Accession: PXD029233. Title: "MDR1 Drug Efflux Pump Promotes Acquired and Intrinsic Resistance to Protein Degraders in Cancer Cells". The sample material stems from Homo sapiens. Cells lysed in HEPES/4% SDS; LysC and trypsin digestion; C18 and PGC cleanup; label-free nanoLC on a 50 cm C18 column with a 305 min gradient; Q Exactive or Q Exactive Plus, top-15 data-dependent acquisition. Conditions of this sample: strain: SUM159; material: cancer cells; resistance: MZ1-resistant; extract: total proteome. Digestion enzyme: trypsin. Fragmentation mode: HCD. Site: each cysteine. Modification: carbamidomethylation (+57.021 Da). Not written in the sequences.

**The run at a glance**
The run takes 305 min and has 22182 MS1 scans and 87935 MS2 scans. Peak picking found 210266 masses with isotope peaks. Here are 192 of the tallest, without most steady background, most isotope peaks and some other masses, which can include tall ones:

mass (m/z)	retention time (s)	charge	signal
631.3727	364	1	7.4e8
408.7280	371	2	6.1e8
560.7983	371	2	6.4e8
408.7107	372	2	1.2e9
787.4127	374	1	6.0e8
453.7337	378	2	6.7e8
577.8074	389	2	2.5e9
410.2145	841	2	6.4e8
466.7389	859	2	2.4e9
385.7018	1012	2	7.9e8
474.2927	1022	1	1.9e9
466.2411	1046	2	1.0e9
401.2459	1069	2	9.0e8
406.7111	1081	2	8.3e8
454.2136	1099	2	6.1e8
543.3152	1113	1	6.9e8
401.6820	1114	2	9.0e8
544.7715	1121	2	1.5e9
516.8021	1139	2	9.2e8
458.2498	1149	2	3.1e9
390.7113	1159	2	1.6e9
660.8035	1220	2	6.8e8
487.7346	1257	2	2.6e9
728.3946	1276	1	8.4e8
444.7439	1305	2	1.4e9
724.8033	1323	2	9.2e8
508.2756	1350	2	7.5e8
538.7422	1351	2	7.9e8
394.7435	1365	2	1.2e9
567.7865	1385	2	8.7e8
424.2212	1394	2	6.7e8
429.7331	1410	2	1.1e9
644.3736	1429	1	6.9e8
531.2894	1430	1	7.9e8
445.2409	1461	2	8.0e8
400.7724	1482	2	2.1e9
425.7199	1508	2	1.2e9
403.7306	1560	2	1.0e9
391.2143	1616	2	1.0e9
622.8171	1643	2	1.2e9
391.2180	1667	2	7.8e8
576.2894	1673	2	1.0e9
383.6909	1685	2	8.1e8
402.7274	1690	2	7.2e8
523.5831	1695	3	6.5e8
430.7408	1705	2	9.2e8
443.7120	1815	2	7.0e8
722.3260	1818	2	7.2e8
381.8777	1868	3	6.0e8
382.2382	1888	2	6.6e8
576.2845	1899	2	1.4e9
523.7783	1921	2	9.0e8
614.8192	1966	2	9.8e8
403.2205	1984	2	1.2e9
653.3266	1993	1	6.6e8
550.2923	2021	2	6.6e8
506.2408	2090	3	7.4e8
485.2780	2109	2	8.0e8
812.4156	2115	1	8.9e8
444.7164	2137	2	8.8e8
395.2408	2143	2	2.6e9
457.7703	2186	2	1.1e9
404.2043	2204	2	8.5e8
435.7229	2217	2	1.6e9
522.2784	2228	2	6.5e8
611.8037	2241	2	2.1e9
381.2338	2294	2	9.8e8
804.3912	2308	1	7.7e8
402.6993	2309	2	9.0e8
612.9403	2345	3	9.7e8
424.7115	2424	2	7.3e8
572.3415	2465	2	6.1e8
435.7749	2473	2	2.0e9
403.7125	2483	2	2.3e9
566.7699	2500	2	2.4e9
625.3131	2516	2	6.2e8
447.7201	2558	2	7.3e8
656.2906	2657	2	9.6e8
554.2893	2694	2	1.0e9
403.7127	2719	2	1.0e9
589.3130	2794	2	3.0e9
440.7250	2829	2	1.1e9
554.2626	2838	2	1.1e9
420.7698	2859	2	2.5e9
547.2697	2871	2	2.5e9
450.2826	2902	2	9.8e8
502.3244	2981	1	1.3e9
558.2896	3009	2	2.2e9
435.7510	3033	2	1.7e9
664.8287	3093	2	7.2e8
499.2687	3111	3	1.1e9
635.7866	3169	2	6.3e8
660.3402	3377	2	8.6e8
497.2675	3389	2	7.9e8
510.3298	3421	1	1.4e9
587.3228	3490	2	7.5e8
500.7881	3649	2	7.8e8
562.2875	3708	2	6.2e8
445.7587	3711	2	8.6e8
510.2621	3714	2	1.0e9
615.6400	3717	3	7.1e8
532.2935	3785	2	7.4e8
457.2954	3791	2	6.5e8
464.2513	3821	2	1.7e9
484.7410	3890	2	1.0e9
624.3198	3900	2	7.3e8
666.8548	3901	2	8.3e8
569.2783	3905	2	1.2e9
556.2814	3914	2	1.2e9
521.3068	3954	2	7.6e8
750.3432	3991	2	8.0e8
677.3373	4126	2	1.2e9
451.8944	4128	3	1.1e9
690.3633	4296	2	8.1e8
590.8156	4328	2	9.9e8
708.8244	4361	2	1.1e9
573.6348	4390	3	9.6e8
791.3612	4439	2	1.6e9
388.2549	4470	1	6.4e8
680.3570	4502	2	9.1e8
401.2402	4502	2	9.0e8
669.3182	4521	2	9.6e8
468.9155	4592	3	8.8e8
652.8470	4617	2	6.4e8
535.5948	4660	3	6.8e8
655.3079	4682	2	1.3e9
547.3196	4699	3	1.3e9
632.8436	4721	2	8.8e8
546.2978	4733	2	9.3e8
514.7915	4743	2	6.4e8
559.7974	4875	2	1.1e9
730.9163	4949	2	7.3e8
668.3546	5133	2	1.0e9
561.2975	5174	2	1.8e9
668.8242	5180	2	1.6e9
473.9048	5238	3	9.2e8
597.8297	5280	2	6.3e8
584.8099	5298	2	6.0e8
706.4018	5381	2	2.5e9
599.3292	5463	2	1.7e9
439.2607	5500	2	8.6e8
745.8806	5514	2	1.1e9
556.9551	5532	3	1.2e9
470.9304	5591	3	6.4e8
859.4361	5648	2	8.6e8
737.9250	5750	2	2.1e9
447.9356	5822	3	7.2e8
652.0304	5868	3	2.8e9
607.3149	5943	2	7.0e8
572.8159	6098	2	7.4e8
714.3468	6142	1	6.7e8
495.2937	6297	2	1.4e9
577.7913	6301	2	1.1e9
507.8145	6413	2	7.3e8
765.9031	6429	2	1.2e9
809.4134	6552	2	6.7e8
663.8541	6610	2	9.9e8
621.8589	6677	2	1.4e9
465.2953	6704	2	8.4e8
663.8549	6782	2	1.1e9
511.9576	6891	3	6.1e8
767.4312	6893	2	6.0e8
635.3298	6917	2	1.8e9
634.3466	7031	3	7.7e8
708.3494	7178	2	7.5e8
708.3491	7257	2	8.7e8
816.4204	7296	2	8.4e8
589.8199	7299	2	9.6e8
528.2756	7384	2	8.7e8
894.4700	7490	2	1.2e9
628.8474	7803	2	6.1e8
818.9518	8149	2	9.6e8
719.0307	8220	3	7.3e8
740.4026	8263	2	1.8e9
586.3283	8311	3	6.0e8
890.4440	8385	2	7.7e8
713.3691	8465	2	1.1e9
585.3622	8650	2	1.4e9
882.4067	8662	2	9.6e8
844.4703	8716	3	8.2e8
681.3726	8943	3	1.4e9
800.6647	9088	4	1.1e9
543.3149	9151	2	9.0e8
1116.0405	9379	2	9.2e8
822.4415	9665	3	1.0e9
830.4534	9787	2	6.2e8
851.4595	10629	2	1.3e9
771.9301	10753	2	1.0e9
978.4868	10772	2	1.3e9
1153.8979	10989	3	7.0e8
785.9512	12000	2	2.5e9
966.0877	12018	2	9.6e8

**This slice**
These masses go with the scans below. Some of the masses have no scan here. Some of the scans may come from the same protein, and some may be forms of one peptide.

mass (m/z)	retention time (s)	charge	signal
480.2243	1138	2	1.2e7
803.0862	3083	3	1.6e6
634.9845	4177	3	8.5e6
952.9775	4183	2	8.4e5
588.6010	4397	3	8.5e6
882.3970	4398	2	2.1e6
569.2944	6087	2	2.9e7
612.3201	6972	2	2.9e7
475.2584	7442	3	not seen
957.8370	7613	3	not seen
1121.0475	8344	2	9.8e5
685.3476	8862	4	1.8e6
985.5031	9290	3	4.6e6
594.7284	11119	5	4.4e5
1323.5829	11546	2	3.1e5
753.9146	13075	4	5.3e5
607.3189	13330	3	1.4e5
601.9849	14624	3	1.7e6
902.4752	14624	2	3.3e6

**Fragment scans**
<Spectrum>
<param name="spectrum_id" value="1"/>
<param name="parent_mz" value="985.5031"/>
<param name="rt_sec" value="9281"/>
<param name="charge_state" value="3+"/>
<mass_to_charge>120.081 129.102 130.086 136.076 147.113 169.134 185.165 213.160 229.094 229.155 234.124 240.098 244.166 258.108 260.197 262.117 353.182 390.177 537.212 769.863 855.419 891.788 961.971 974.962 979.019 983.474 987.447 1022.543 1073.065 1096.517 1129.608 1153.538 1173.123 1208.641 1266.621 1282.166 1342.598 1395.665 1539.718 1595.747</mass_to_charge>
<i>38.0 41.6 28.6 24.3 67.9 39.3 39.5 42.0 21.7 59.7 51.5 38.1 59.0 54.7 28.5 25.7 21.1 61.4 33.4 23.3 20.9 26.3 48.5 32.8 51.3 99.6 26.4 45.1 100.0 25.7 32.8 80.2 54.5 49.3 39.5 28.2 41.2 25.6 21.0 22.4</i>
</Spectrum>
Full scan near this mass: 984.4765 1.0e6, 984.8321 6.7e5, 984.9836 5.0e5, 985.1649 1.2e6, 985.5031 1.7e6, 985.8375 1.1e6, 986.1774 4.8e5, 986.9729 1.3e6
What it could be:
1. NFQM[Oxidation]ASITSPSLVVECGGERVESVVIK as its M+2 isotope - fairly confident
Peak annotations: imm(F) at 120.081, y1-H2O at 129.102, y1-NH3 at 130.086, y1 at 147.113, internal LV-CO at 185.165, internal LV at 213.160, a2 at 234.124, y2 at 260.197, b2 at 262.117, b3 at 390.177, b4 at 537.212, y18++ at 979.019, y19++ at 1022.543, y20++ at 1073.065, y21++ at 1129.608, y22++ at 1173.123, y23++ at 1208.641, y24++ at 1282.166

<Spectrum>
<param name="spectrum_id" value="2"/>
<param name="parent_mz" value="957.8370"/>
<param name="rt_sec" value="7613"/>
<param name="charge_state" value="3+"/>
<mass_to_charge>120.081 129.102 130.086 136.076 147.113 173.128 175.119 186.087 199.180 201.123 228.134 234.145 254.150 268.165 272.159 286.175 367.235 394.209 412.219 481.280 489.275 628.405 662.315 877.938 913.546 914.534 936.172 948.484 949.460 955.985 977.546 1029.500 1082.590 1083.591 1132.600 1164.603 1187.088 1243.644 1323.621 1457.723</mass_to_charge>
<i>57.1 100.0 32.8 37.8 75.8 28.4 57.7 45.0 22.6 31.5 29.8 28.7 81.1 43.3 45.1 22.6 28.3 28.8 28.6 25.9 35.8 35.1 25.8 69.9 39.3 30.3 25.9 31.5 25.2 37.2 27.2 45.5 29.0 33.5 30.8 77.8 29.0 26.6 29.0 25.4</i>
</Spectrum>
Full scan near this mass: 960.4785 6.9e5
What it could be:
1. ASLLSAPPCRDIVIEM[Oxidation]EDTKPLLASK as its M+1 isotope - tentative
Peak annotations: y1-H2O at 129.102, y1-NH3 at 130.086, y1 at 147.113, y4-NH3++ at 201.123, y2 at 234.145, b3-H2O at 254.150, b3 at 272.159, b4-H2O at 367.235, y6 at 628.405, p-CH4SO+++ at 936.172, y20-CH4SO++ at 1132.600, y20++ at 1164.603, y22++ at 1243.644

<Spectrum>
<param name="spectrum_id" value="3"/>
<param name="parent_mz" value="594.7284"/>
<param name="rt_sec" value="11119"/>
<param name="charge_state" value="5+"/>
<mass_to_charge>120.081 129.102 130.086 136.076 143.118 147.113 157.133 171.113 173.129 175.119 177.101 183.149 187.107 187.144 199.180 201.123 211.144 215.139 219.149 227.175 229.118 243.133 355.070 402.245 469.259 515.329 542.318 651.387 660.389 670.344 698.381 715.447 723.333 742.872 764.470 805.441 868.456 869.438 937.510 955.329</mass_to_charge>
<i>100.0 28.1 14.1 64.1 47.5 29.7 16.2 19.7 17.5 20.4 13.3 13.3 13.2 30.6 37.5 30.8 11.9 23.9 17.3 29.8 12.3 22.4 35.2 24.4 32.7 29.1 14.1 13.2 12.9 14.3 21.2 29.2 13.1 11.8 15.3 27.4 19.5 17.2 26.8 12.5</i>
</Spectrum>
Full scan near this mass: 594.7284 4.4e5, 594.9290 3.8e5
What it could be:
1. LLSHSLLVTLASHLPSDFTPAVHASLDK - fairly confident
Peak annotations: imm(F) at 120.081, y1-H2O at 129.102, y1-NH3 at 130.086, y1 at 147.113, a2 at 199.180, b2 at 227.175, y9++ at 469.259, b6 at 651.387, y14++ at 742.872, b7 at 764.470, y9 at 937.510

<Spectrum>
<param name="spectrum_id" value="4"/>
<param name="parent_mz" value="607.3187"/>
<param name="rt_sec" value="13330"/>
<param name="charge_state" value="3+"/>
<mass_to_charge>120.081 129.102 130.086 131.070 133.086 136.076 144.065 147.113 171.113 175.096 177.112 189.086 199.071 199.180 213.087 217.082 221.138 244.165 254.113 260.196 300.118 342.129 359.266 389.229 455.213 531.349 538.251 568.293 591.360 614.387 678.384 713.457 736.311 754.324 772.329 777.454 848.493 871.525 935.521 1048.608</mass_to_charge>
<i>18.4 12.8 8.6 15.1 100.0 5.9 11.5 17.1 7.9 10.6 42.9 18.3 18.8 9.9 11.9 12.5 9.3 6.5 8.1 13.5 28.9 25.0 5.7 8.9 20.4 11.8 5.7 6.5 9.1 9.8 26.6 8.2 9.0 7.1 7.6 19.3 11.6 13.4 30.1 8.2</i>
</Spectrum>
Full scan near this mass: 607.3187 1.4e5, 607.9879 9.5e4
What it could be:
1. DTTPDELLSAVM[Oxidation]TAVLK - confident
Peak annotations: y1-H2O at 129.102, y1-NH3 at 130.086, y1 at 147.113, internal AV at 171.113, a2 at 189.086, b2-H2O at 199.071, internal PD at 213.087, b2 at 217.082, y2 at 260.196, b3-H2O at 300.118, internal PDE at 342.129, y3 at 359.266, y7++ at 389.229, internal PDEL at 455.213, y5 at 531.349, internal PDELL at 568.293, y6-CH4SO at 614.387, y6 at 678.384, y7-CH4SO at 713.457, b7-H2O at 754.324, b7 at 772.329, y7 at 777.454, y8 at 848.493, y9-CH4SO at 871.525, y9 at 935.521, y10 at 1048.608

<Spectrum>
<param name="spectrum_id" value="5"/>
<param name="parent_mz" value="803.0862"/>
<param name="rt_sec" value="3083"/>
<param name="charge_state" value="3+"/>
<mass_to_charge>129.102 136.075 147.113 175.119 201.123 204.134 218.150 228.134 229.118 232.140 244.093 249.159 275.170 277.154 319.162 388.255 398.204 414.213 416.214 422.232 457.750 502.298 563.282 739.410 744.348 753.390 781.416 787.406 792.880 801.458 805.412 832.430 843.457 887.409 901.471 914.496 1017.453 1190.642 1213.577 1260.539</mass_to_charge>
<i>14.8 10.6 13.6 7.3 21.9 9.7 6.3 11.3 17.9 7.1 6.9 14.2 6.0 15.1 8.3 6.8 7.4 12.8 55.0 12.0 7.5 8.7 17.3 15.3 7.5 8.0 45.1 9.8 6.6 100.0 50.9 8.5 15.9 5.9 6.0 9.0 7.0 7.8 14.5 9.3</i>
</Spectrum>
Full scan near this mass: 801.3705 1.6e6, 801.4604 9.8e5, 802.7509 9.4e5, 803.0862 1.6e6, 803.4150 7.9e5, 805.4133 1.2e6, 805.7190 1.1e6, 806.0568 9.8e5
What it could be:
1. RSITVTQDEGIRPSTTM[Oxidation]EGLAK as its M+1 isotope - tentative
Peak annotations: y1-H2O at 129.102, y1 at 147.113, y2-NH3 at 201.123, y2 at 218.150, y4 at 388.255, y14++ at 753.390, p-CH4SO+++ at 781.416, b8 at 901.471

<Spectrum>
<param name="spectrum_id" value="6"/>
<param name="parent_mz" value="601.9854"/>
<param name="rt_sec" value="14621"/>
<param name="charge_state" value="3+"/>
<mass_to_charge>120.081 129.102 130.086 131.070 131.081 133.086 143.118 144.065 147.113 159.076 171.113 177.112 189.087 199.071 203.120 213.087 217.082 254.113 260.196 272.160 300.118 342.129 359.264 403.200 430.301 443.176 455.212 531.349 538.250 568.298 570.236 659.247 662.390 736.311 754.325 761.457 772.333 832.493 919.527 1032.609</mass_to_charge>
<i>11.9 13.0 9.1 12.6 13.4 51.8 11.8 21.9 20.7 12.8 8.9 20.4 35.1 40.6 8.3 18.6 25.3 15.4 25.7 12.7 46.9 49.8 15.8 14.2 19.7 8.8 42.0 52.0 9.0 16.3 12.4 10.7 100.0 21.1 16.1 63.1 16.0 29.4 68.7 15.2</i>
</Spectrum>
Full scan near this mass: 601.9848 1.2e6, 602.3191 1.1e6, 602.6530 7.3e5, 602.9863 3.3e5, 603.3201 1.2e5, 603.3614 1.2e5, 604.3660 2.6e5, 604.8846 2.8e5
Against scan 4, the neutral mass is about 16.00 Da lighter. The peaks in common include scan 4's b2, b7, y1, y2, y3 and y5. Shifted by that mass: scan 4's y6 to 662.390, y7 to 761.457, y8 to 832.493, y9 to 919.527, y10 to 1032.609.
What it could be:
1. DTTPDELLSAVMTAVLK - confident
Peak annotations: y1-H2O at 129.102, y1-NH3 at 130.086, internal SA-CO at 131.081, internal AV-CO at 143.118, y1 at 147.113, internal SA at 159.076, internal AV at 171.113, a2 at 189.087, b2-H2O at 199.071, internal PD at 213.087, b2 at 217.082, y2 at 260.196, internal LSA at 272.160, b3-H2O at 300.118, internal PDE at 342.129, y3 at 359.264, internal AVMT at 403.200, y4 at 430.301, internal TPDE at 443.176, internal PDEL at 455.212, y5 at 531.349, internal PDELL at 568.298, b6 at 659.247, y6 at 662.390, b7-H2O at 754.325, y7 at 761.457, b7 at 772.333, y8 at 832.493, y9 at 919.527, y10 at 1032.609

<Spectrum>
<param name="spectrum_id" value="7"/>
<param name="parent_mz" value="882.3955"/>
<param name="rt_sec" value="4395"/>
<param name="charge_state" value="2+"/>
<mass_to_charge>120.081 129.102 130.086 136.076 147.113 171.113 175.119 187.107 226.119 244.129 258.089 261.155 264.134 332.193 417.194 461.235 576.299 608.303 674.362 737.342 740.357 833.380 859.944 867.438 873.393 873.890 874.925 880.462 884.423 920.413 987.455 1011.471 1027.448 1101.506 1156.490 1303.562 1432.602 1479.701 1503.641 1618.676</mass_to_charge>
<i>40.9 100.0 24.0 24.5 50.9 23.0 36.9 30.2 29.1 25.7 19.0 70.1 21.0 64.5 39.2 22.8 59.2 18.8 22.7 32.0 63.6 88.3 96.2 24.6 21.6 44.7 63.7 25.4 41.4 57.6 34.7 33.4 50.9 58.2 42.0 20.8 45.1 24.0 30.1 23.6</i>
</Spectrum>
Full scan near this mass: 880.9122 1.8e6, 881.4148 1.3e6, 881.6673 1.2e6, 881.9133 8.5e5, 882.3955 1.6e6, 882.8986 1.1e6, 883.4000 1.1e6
What it could be:
1. YGGRDYSLDEFEANK - fairly confident
Peak annotations: imm(F) at 120.081, y1-H2O at 129.102, y1-NH3 at 130.086, imm(Y) at 136.076, y1 at 147.113, y2-NH3 at 244.129, y2 at 261.155, y3 at 332.193, y4 at 461.235, y5 at 608.303, y6 at 737.342, p-H2O++ at 873.393, p-NH3++ at 873.890, b9 at 1027.448, b10 at 1156.490, b11 at 1303.562, b12 at 1432.602, b13 at 1503.641

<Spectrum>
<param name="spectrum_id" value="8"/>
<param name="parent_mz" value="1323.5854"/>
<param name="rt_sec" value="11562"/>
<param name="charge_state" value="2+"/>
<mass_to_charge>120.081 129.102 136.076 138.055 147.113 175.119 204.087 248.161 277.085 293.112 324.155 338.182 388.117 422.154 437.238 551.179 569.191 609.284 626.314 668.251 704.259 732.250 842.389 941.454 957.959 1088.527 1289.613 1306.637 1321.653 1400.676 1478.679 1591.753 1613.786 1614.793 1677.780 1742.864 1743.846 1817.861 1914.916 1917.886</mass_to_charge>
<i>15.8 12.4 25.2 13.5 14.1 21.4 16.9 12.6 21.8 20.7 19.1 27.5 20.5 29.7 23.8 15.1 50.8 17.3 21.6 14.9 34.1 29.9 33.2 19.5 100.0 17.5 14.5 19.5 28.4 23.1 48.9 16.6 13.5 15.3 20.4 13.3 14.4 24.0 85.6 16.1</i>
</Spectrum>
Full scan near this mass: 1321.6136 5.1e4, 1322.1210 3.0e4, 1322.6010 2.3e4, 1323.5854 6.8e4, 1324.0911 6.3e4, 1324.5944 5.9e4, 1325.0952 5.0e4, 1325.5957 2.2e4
What it could be:
1. YEEM[Oxidation]YPPEIGDFAFVTDNTYTK - confident
Peak annotations: imm(F) at 120.081, y1-H2O at 129.102, imm(Y) at 136.076, y1 at 147.113, y2 at 248.161, internal EM[Oxidation] at 277.085, b2 at 293.112, internal PPE at 324.155, b3 at 422.154, internal PPEI at 437.238, b4-H2O at 551.179, b4 at 569.191, y5-NH3 at 609.284, y5 at 626.314, b5-CH4SO at 668.251, a5 at 704.259, b5 at 732.250, y7 at 842.389, y8 at 941.454, y17++ at 957.959, y9 at 1088.527, y11-NH3 at 1289.613, y11 at 1306.637, y13 at 1478.679, y14 at 1591.753, y16 at 1817.861, y17 at 1914.916

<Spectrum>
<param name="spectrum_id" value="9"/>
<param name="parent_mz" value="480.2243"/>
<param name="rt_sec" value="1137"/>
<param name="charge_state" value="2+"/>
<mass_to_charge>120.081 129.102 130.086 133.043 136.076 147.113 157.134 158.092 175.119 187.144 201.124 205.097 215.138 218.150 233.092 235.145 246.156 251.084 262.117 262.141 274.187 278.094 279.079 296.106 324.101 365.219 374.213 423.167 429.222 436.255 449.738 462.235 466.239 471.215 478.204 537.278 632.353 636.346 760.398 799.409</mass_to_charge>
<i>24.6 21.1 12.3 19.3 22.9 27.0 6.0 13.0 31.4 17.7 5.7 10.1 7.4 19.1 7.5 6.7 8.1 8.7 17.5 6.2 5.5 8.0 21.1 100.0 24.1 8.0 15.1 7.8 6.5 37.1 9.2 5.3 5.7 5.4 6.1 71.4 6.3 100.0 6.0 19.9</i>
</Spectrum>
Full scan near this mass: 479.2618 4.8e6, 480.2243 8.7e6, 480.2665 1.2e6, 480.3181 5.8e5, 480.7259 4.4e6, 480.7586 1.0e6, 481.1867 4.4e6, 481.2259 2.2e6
What it could be:
1. CYVYQAR - confident
Peak annotations: a1 at 133.043, imm(Y) at 136.076, y1-NH3 at 158.092, y1 at 175.119, y2 at 246.156, a2 at 296.106, b2 at 324.101, y3 at 374.213, b3 at 423.167, internal VYQA at 462.235, p-H2O++ at 471.215, y4 at 537.278, y5 at 636.346, y6 at 799.409

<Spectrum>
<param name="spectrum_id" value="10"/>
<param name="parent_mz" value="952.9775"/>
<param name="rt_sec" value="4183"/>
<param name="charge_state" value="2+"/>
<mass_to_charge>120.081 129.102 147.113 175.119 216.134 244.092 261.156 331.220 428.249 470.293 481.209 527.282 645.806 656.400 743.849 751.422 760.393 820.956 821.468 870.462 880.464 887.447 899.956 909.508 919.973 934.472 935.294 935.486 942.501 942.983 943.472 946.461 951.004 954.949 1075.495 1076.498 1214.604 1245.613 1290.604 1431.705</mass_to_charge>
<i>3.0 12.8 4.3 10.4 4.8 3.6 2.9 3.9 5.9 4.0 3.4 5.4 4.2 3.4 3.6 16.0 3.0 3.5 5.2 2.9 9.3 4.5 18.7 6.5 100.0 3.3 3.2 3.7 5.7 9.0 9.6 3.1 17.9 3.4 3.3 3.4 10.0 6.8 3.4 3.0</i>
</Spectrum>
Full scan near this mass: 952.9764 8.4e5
What it could be:
1. VSM[Oxidation]FVLGTGDEPPPERR as its M+2 isotope - leaning
Peak annotations: imm(F) at 120.081, y1 at 175.119, y2 at 331.220, b4 at 481.209, y6 at 751.422, y7 at 880.464, p-CH4SO++ at 919.973

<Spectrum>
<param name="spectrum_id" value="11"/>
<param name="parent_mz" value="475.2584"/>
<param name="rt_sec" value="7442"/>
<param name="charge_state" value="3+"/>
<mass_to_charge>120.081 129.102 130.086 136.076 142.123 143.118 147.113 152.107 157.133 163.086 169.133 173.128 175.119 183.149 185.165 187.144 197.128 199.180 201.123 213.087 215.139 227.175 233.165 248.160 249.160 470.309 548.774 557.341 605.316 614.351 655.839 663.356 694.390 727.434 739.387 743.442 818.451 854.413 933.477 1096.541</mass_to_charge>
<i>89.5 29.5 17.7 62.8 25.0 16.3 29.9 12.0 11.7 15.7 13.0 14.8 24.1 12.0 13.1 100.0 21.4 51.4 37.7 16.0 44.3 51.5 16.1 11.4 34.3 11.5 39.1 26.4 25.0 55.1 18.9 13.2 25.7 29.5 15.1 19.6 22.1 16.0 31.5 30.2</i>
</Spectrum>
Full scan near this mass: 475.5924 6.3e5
What it could be:
1. LTIYDWDRLTK - confident
Peak annotations: y1-H2O at 129.102, y1-NH3 at 130.086, imm(Y) at 136.076, y1 at 147.113, a2 at 187.144, b2-H2O at 197.128, b2 at 215.139, y2 at 248.160, y8++ at 548.774, y9++ at 605.316, y10++ at 655.839, y6 at 818.451, y7 at 933.477, y8 at 1096.541

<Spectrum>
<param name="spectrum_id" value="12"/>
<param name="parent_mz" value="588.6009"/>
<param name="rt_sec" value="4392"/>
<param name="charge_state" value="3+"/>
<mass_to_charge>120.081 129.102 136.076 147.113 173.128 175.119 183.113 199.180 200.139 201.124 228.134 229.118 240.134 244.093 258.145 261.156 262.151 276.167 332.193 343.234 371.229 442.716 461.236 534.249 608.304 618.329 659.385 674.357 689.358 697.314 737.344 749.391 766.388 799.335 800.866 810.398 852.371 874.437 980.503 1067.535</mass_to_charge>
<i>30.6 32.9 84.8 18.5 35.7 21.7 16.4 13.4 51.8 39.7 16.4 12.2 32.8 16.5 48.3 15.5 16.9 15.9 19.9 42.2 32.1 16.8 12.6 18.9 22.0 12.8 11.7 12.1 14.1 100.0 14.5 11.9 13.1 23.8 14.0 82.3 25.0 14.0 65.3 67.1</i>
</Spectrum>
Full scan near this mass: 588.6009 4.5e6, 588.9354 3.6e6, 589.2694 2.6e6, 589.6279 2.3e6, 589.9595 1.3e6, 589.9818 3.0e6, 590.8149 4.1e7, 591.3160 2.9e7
The same neutral mass as scan 7, in a different charge state and at about the same time. The peaks in common include that scan's y1, y2, y3, y4, y5 and y6.
What it could be:
1. YGGRDYSLDEFEANK - confident
Peak annotations: imm(F) at 120.081, y1-H2O at 129.102, imm(Y) at 136.076, y1 at 147.113, y2 at 261.156, y3 at 332.193, y4 at 461.236, y14+++ at 534.249, y5 at 608.304, y6 at 737.344, b7 at 799.335, y14++ at 800.866, y7 at 852.371

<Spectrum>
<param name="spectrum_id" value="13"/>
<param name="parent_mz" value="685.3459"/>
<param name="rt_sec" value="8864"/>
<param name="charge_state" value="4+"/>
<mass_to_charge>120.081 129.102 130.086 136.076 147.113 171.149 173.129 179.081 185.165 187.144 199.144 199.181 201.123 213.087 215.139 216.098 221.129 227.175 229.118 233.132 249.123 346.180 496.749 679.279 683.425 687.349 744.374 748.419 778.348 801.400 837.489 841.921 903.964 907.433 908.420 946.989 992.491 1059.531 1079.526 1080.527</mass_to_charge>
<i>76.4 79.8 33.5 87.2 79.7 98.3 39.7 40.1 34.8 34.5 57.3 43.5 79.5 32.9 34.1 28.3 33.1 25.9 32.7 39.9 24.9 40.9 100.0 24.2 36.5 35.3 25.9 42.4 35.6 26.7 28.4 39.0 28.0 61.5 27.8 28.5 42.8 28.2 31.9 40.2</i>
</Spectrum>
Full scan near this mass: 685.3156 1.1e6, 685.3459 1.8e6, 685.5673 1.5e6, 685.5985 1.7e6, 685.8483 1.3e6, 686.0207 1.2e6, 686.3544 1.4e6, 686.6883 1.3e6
What it could be:
1. VVM[Oxidation]ITGDNPLTACHVAQELHFIEK - tentative
Peak annotations: imm(F) at 120.081, y1-H2O at 129.102, y1-NH3 at 130.086, y1 at 147.113, a2 at 171.149, b2 at 199.144, b3 at 346.180, y14++ at 841.921, y16++ at 946.989

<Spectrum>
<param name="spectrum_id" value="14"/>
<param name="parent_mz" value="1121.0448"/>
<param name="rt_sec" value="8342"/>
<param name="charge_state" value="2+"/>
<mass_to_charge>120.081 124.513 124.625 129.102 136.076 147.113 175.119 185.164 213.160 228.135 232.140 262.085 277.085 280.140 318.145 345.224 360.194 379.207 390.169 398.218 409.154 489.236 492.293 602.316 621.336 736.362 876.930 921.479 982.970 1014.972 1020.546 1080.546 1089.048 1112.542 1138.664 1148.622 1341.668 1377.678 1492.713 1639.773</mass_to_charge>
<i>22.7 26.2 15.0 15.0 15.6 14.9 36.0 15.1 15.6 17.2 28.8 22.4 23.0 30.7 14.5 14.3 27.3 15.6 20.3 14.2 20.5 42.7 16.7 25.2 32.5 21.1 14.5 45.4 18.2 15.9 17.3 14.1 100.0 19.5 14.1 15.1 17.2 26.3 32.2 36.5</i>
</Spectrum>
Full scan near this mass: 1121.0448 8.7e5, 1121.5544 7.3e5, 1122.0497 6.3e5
What it could be:
1. VIM[Oxidation]ELFDNDQVGKDEFLGR - confident
Peak annotations: imm(F) at 120.081, y1 at 175.119, a2 at 185.164, b2 at 213.160, internal QV at 228.135, y2 at 232.140, internal M[Oxidation]E at 277.085, y3 at 345.224, b3 at 360.194, internal IM[Oxidation]E at 390.169, b4 at 489.236, y4 at 492.293, b5 at 602.316, y5 at 621.336, y6 at 736.362, y15++ at 876.930, y8 at 921.479, y17-CH4SO++ at 982.970, y17++ at 1014.972, y9 at 1020.546, p-CH4SO++ at 1089.048, p-NH3++ at 1112.542, y12 at 1377.678, y13 at 1492.713, y14 at 1639.773

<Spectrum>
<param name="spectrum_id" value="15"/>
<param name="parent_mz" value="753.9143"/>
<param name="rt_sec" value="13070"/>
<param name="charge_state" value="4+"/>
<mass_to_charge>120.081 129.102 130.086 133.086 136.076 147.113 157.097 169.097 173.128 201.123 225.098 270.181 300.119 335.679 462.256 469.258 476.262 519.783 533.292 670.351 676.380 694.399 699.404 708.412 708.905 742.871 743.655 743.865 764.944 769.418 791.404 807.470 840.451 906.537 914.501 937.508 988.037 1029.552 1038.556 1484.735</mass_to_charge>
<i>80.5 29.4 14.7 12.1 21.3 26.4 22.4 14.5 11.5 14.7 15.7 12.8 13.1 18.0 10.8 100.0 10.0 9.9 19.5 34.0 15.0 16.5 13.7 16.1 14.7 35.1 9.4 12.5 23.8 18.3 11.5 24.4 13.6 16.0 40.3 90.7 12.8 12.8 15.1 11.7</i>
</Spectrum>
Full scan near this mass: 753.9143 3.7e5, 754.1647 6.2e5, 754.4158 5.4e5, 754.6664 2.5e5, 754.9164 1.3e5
Relative to scan 3, this peptide measures about 43.02 Da heavier. The peaks in common include that scan's y1, y9, y9++ and y14++.
What it could be:
1. [Carbamyl]-LLSHSLLVTLASHLPSDFTPAVHASLDK - fairly confident
Peak annotations: imm(F) at 120.081, a1 at 129.102, y1-NH3 at 130.086, y1 at 147.113, b1 at 157.097, internal PA at 169.097, internal LS-CO at 173.128, internal LS at 201.123, internal SH at 225.098, b2 at 270.181, internal PSD at 300.119, y6++ at 335.679, y4 at 462.256, y9++ at 469.258, b4-H2O at 476.262, y10++ at 519.783, y5 at 533.292, y6 at 670.351, b6-H2O at 676.380, b13-H2O++ at 699.404, y14++ at 742.871, b14++ at 764.944, y7 at 769.418, b7 at 807.470, y8 at 840.451, b8 at 906.537, b17++ at 914.501, y9 at 937.508, b18++ at 988.037, b19-H2O++ at 1029.552, y10 at 1038.556, y14 at 1484.735

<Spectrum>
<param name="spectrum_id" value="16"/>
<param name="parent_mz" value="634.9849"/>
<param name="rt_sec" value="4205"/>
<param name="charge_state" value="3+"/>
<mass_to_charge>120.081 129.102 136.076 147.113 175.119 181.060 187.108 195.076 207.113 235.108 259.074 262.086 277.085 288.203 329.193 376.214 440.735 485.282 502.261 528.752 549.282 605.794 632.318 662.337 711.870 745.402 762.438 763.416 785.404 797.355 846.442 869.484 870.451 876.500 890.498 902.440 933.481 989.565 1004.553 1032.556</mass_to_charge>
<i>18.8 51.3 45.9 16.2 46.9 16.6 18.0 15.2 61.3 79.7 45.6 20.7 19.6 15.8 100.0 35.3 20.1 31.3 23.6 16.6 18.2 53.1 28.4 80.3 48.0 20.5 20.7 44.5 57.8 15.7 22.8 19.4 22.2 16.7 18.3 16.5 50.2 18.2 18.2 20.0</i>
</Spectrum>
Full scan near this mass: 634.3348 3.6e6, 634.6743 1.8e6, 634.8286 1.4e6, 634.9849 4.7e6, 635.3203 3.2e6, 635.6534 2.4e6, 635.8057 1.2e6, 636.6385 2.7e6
What it could be:
1. VSM[Oxidation]FVLGTGDEPPPERR - confident
Peak annotations: imm(F) at 120.081, y1 at 175.119, b2 at 187.108, y6++ at 376.214, y7++ at 440.735, y11++ at 605.794, y12++ at 662.337, y13++ at 711.870, y14++ at 785.404, y16++ at 902.440

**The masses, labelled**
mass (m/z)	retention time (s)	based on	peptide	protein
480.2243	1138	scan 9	CYVYQAR	MYOF
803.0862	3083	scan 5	RSITVTQDEGIRPSTTM[Oxidation]EGLAK as its M+1 isotope (uncertain)	ACAA1, if the peptide is right
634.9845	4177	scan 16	VSM[Oxidation]FVLGTGDEPPPERR	MYOF
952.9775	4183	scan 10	VSM[Oxidation]FVLGTGDEPPPERR as its M+2 isotope (uncertain)	MYOF, if the peptide is right
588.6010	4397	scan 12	YGGRDYSLDEFEANK	MYOF
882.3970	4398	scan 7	YGGRDYSLDEFEANK	MYOF
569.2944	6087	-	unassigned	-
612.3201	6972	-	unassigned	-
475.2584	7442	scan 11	LTIYDWDRLTK	MYOF
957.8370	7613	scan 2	ASLLSAPPCRDIVIEM[Oxidation]EDTKPLLASK as its M+1 isotope (uncertain)	MYOF, if the peptide is right
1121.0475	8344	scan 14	VIM[Oxidation]ELFDNDQVGKDEFLGR	MYOF
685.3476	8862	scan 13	VVM[Oxidation]ITGDNPLTACHVAQELHFIEK (uncertain)	ATP13A1, if the peptide is right
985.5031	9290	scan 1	NFQM[Oxidation]ASITSPSLVVECGGERVESVVIK as its M+2 isotope	MYOF
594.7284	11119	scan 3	LLSHSLLVTLASHLPSDFTPAVHASLDK	HBA of Bos taurus (or a close relative), a contaminant
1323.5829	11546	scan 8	YEEM[Oxidation]YPPEIGDFAFVTDNTYTK	CCNB1
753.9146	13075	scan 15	[Carbamyl]-LLSHSLLVTLASHLPSDFTPAVHASLDK	HBA of Bos taurus (or a close relative), a contaminant
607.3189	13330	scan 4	DTTPDELLSAVM[Oxidation]TAVLK	ACAA1
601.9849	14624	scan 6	DTTPDELLSAVMTAVLK	ACAA1
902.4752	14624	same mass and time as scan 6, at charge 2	DTTPDELLSAVMTAVLK	ACAA1

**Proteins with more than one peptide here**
- Scans 1, 7, 9, 11, 12, 14 and 16: 6 peptides of Myoferlin (MYOF, Q9NZM1). These scans cover residues 318-334, 440-450, 1143-1149, 1211-1229, 1318-1344 and 1700-1714 of its 2061 residues. Scans 2 and 10 may belong here too.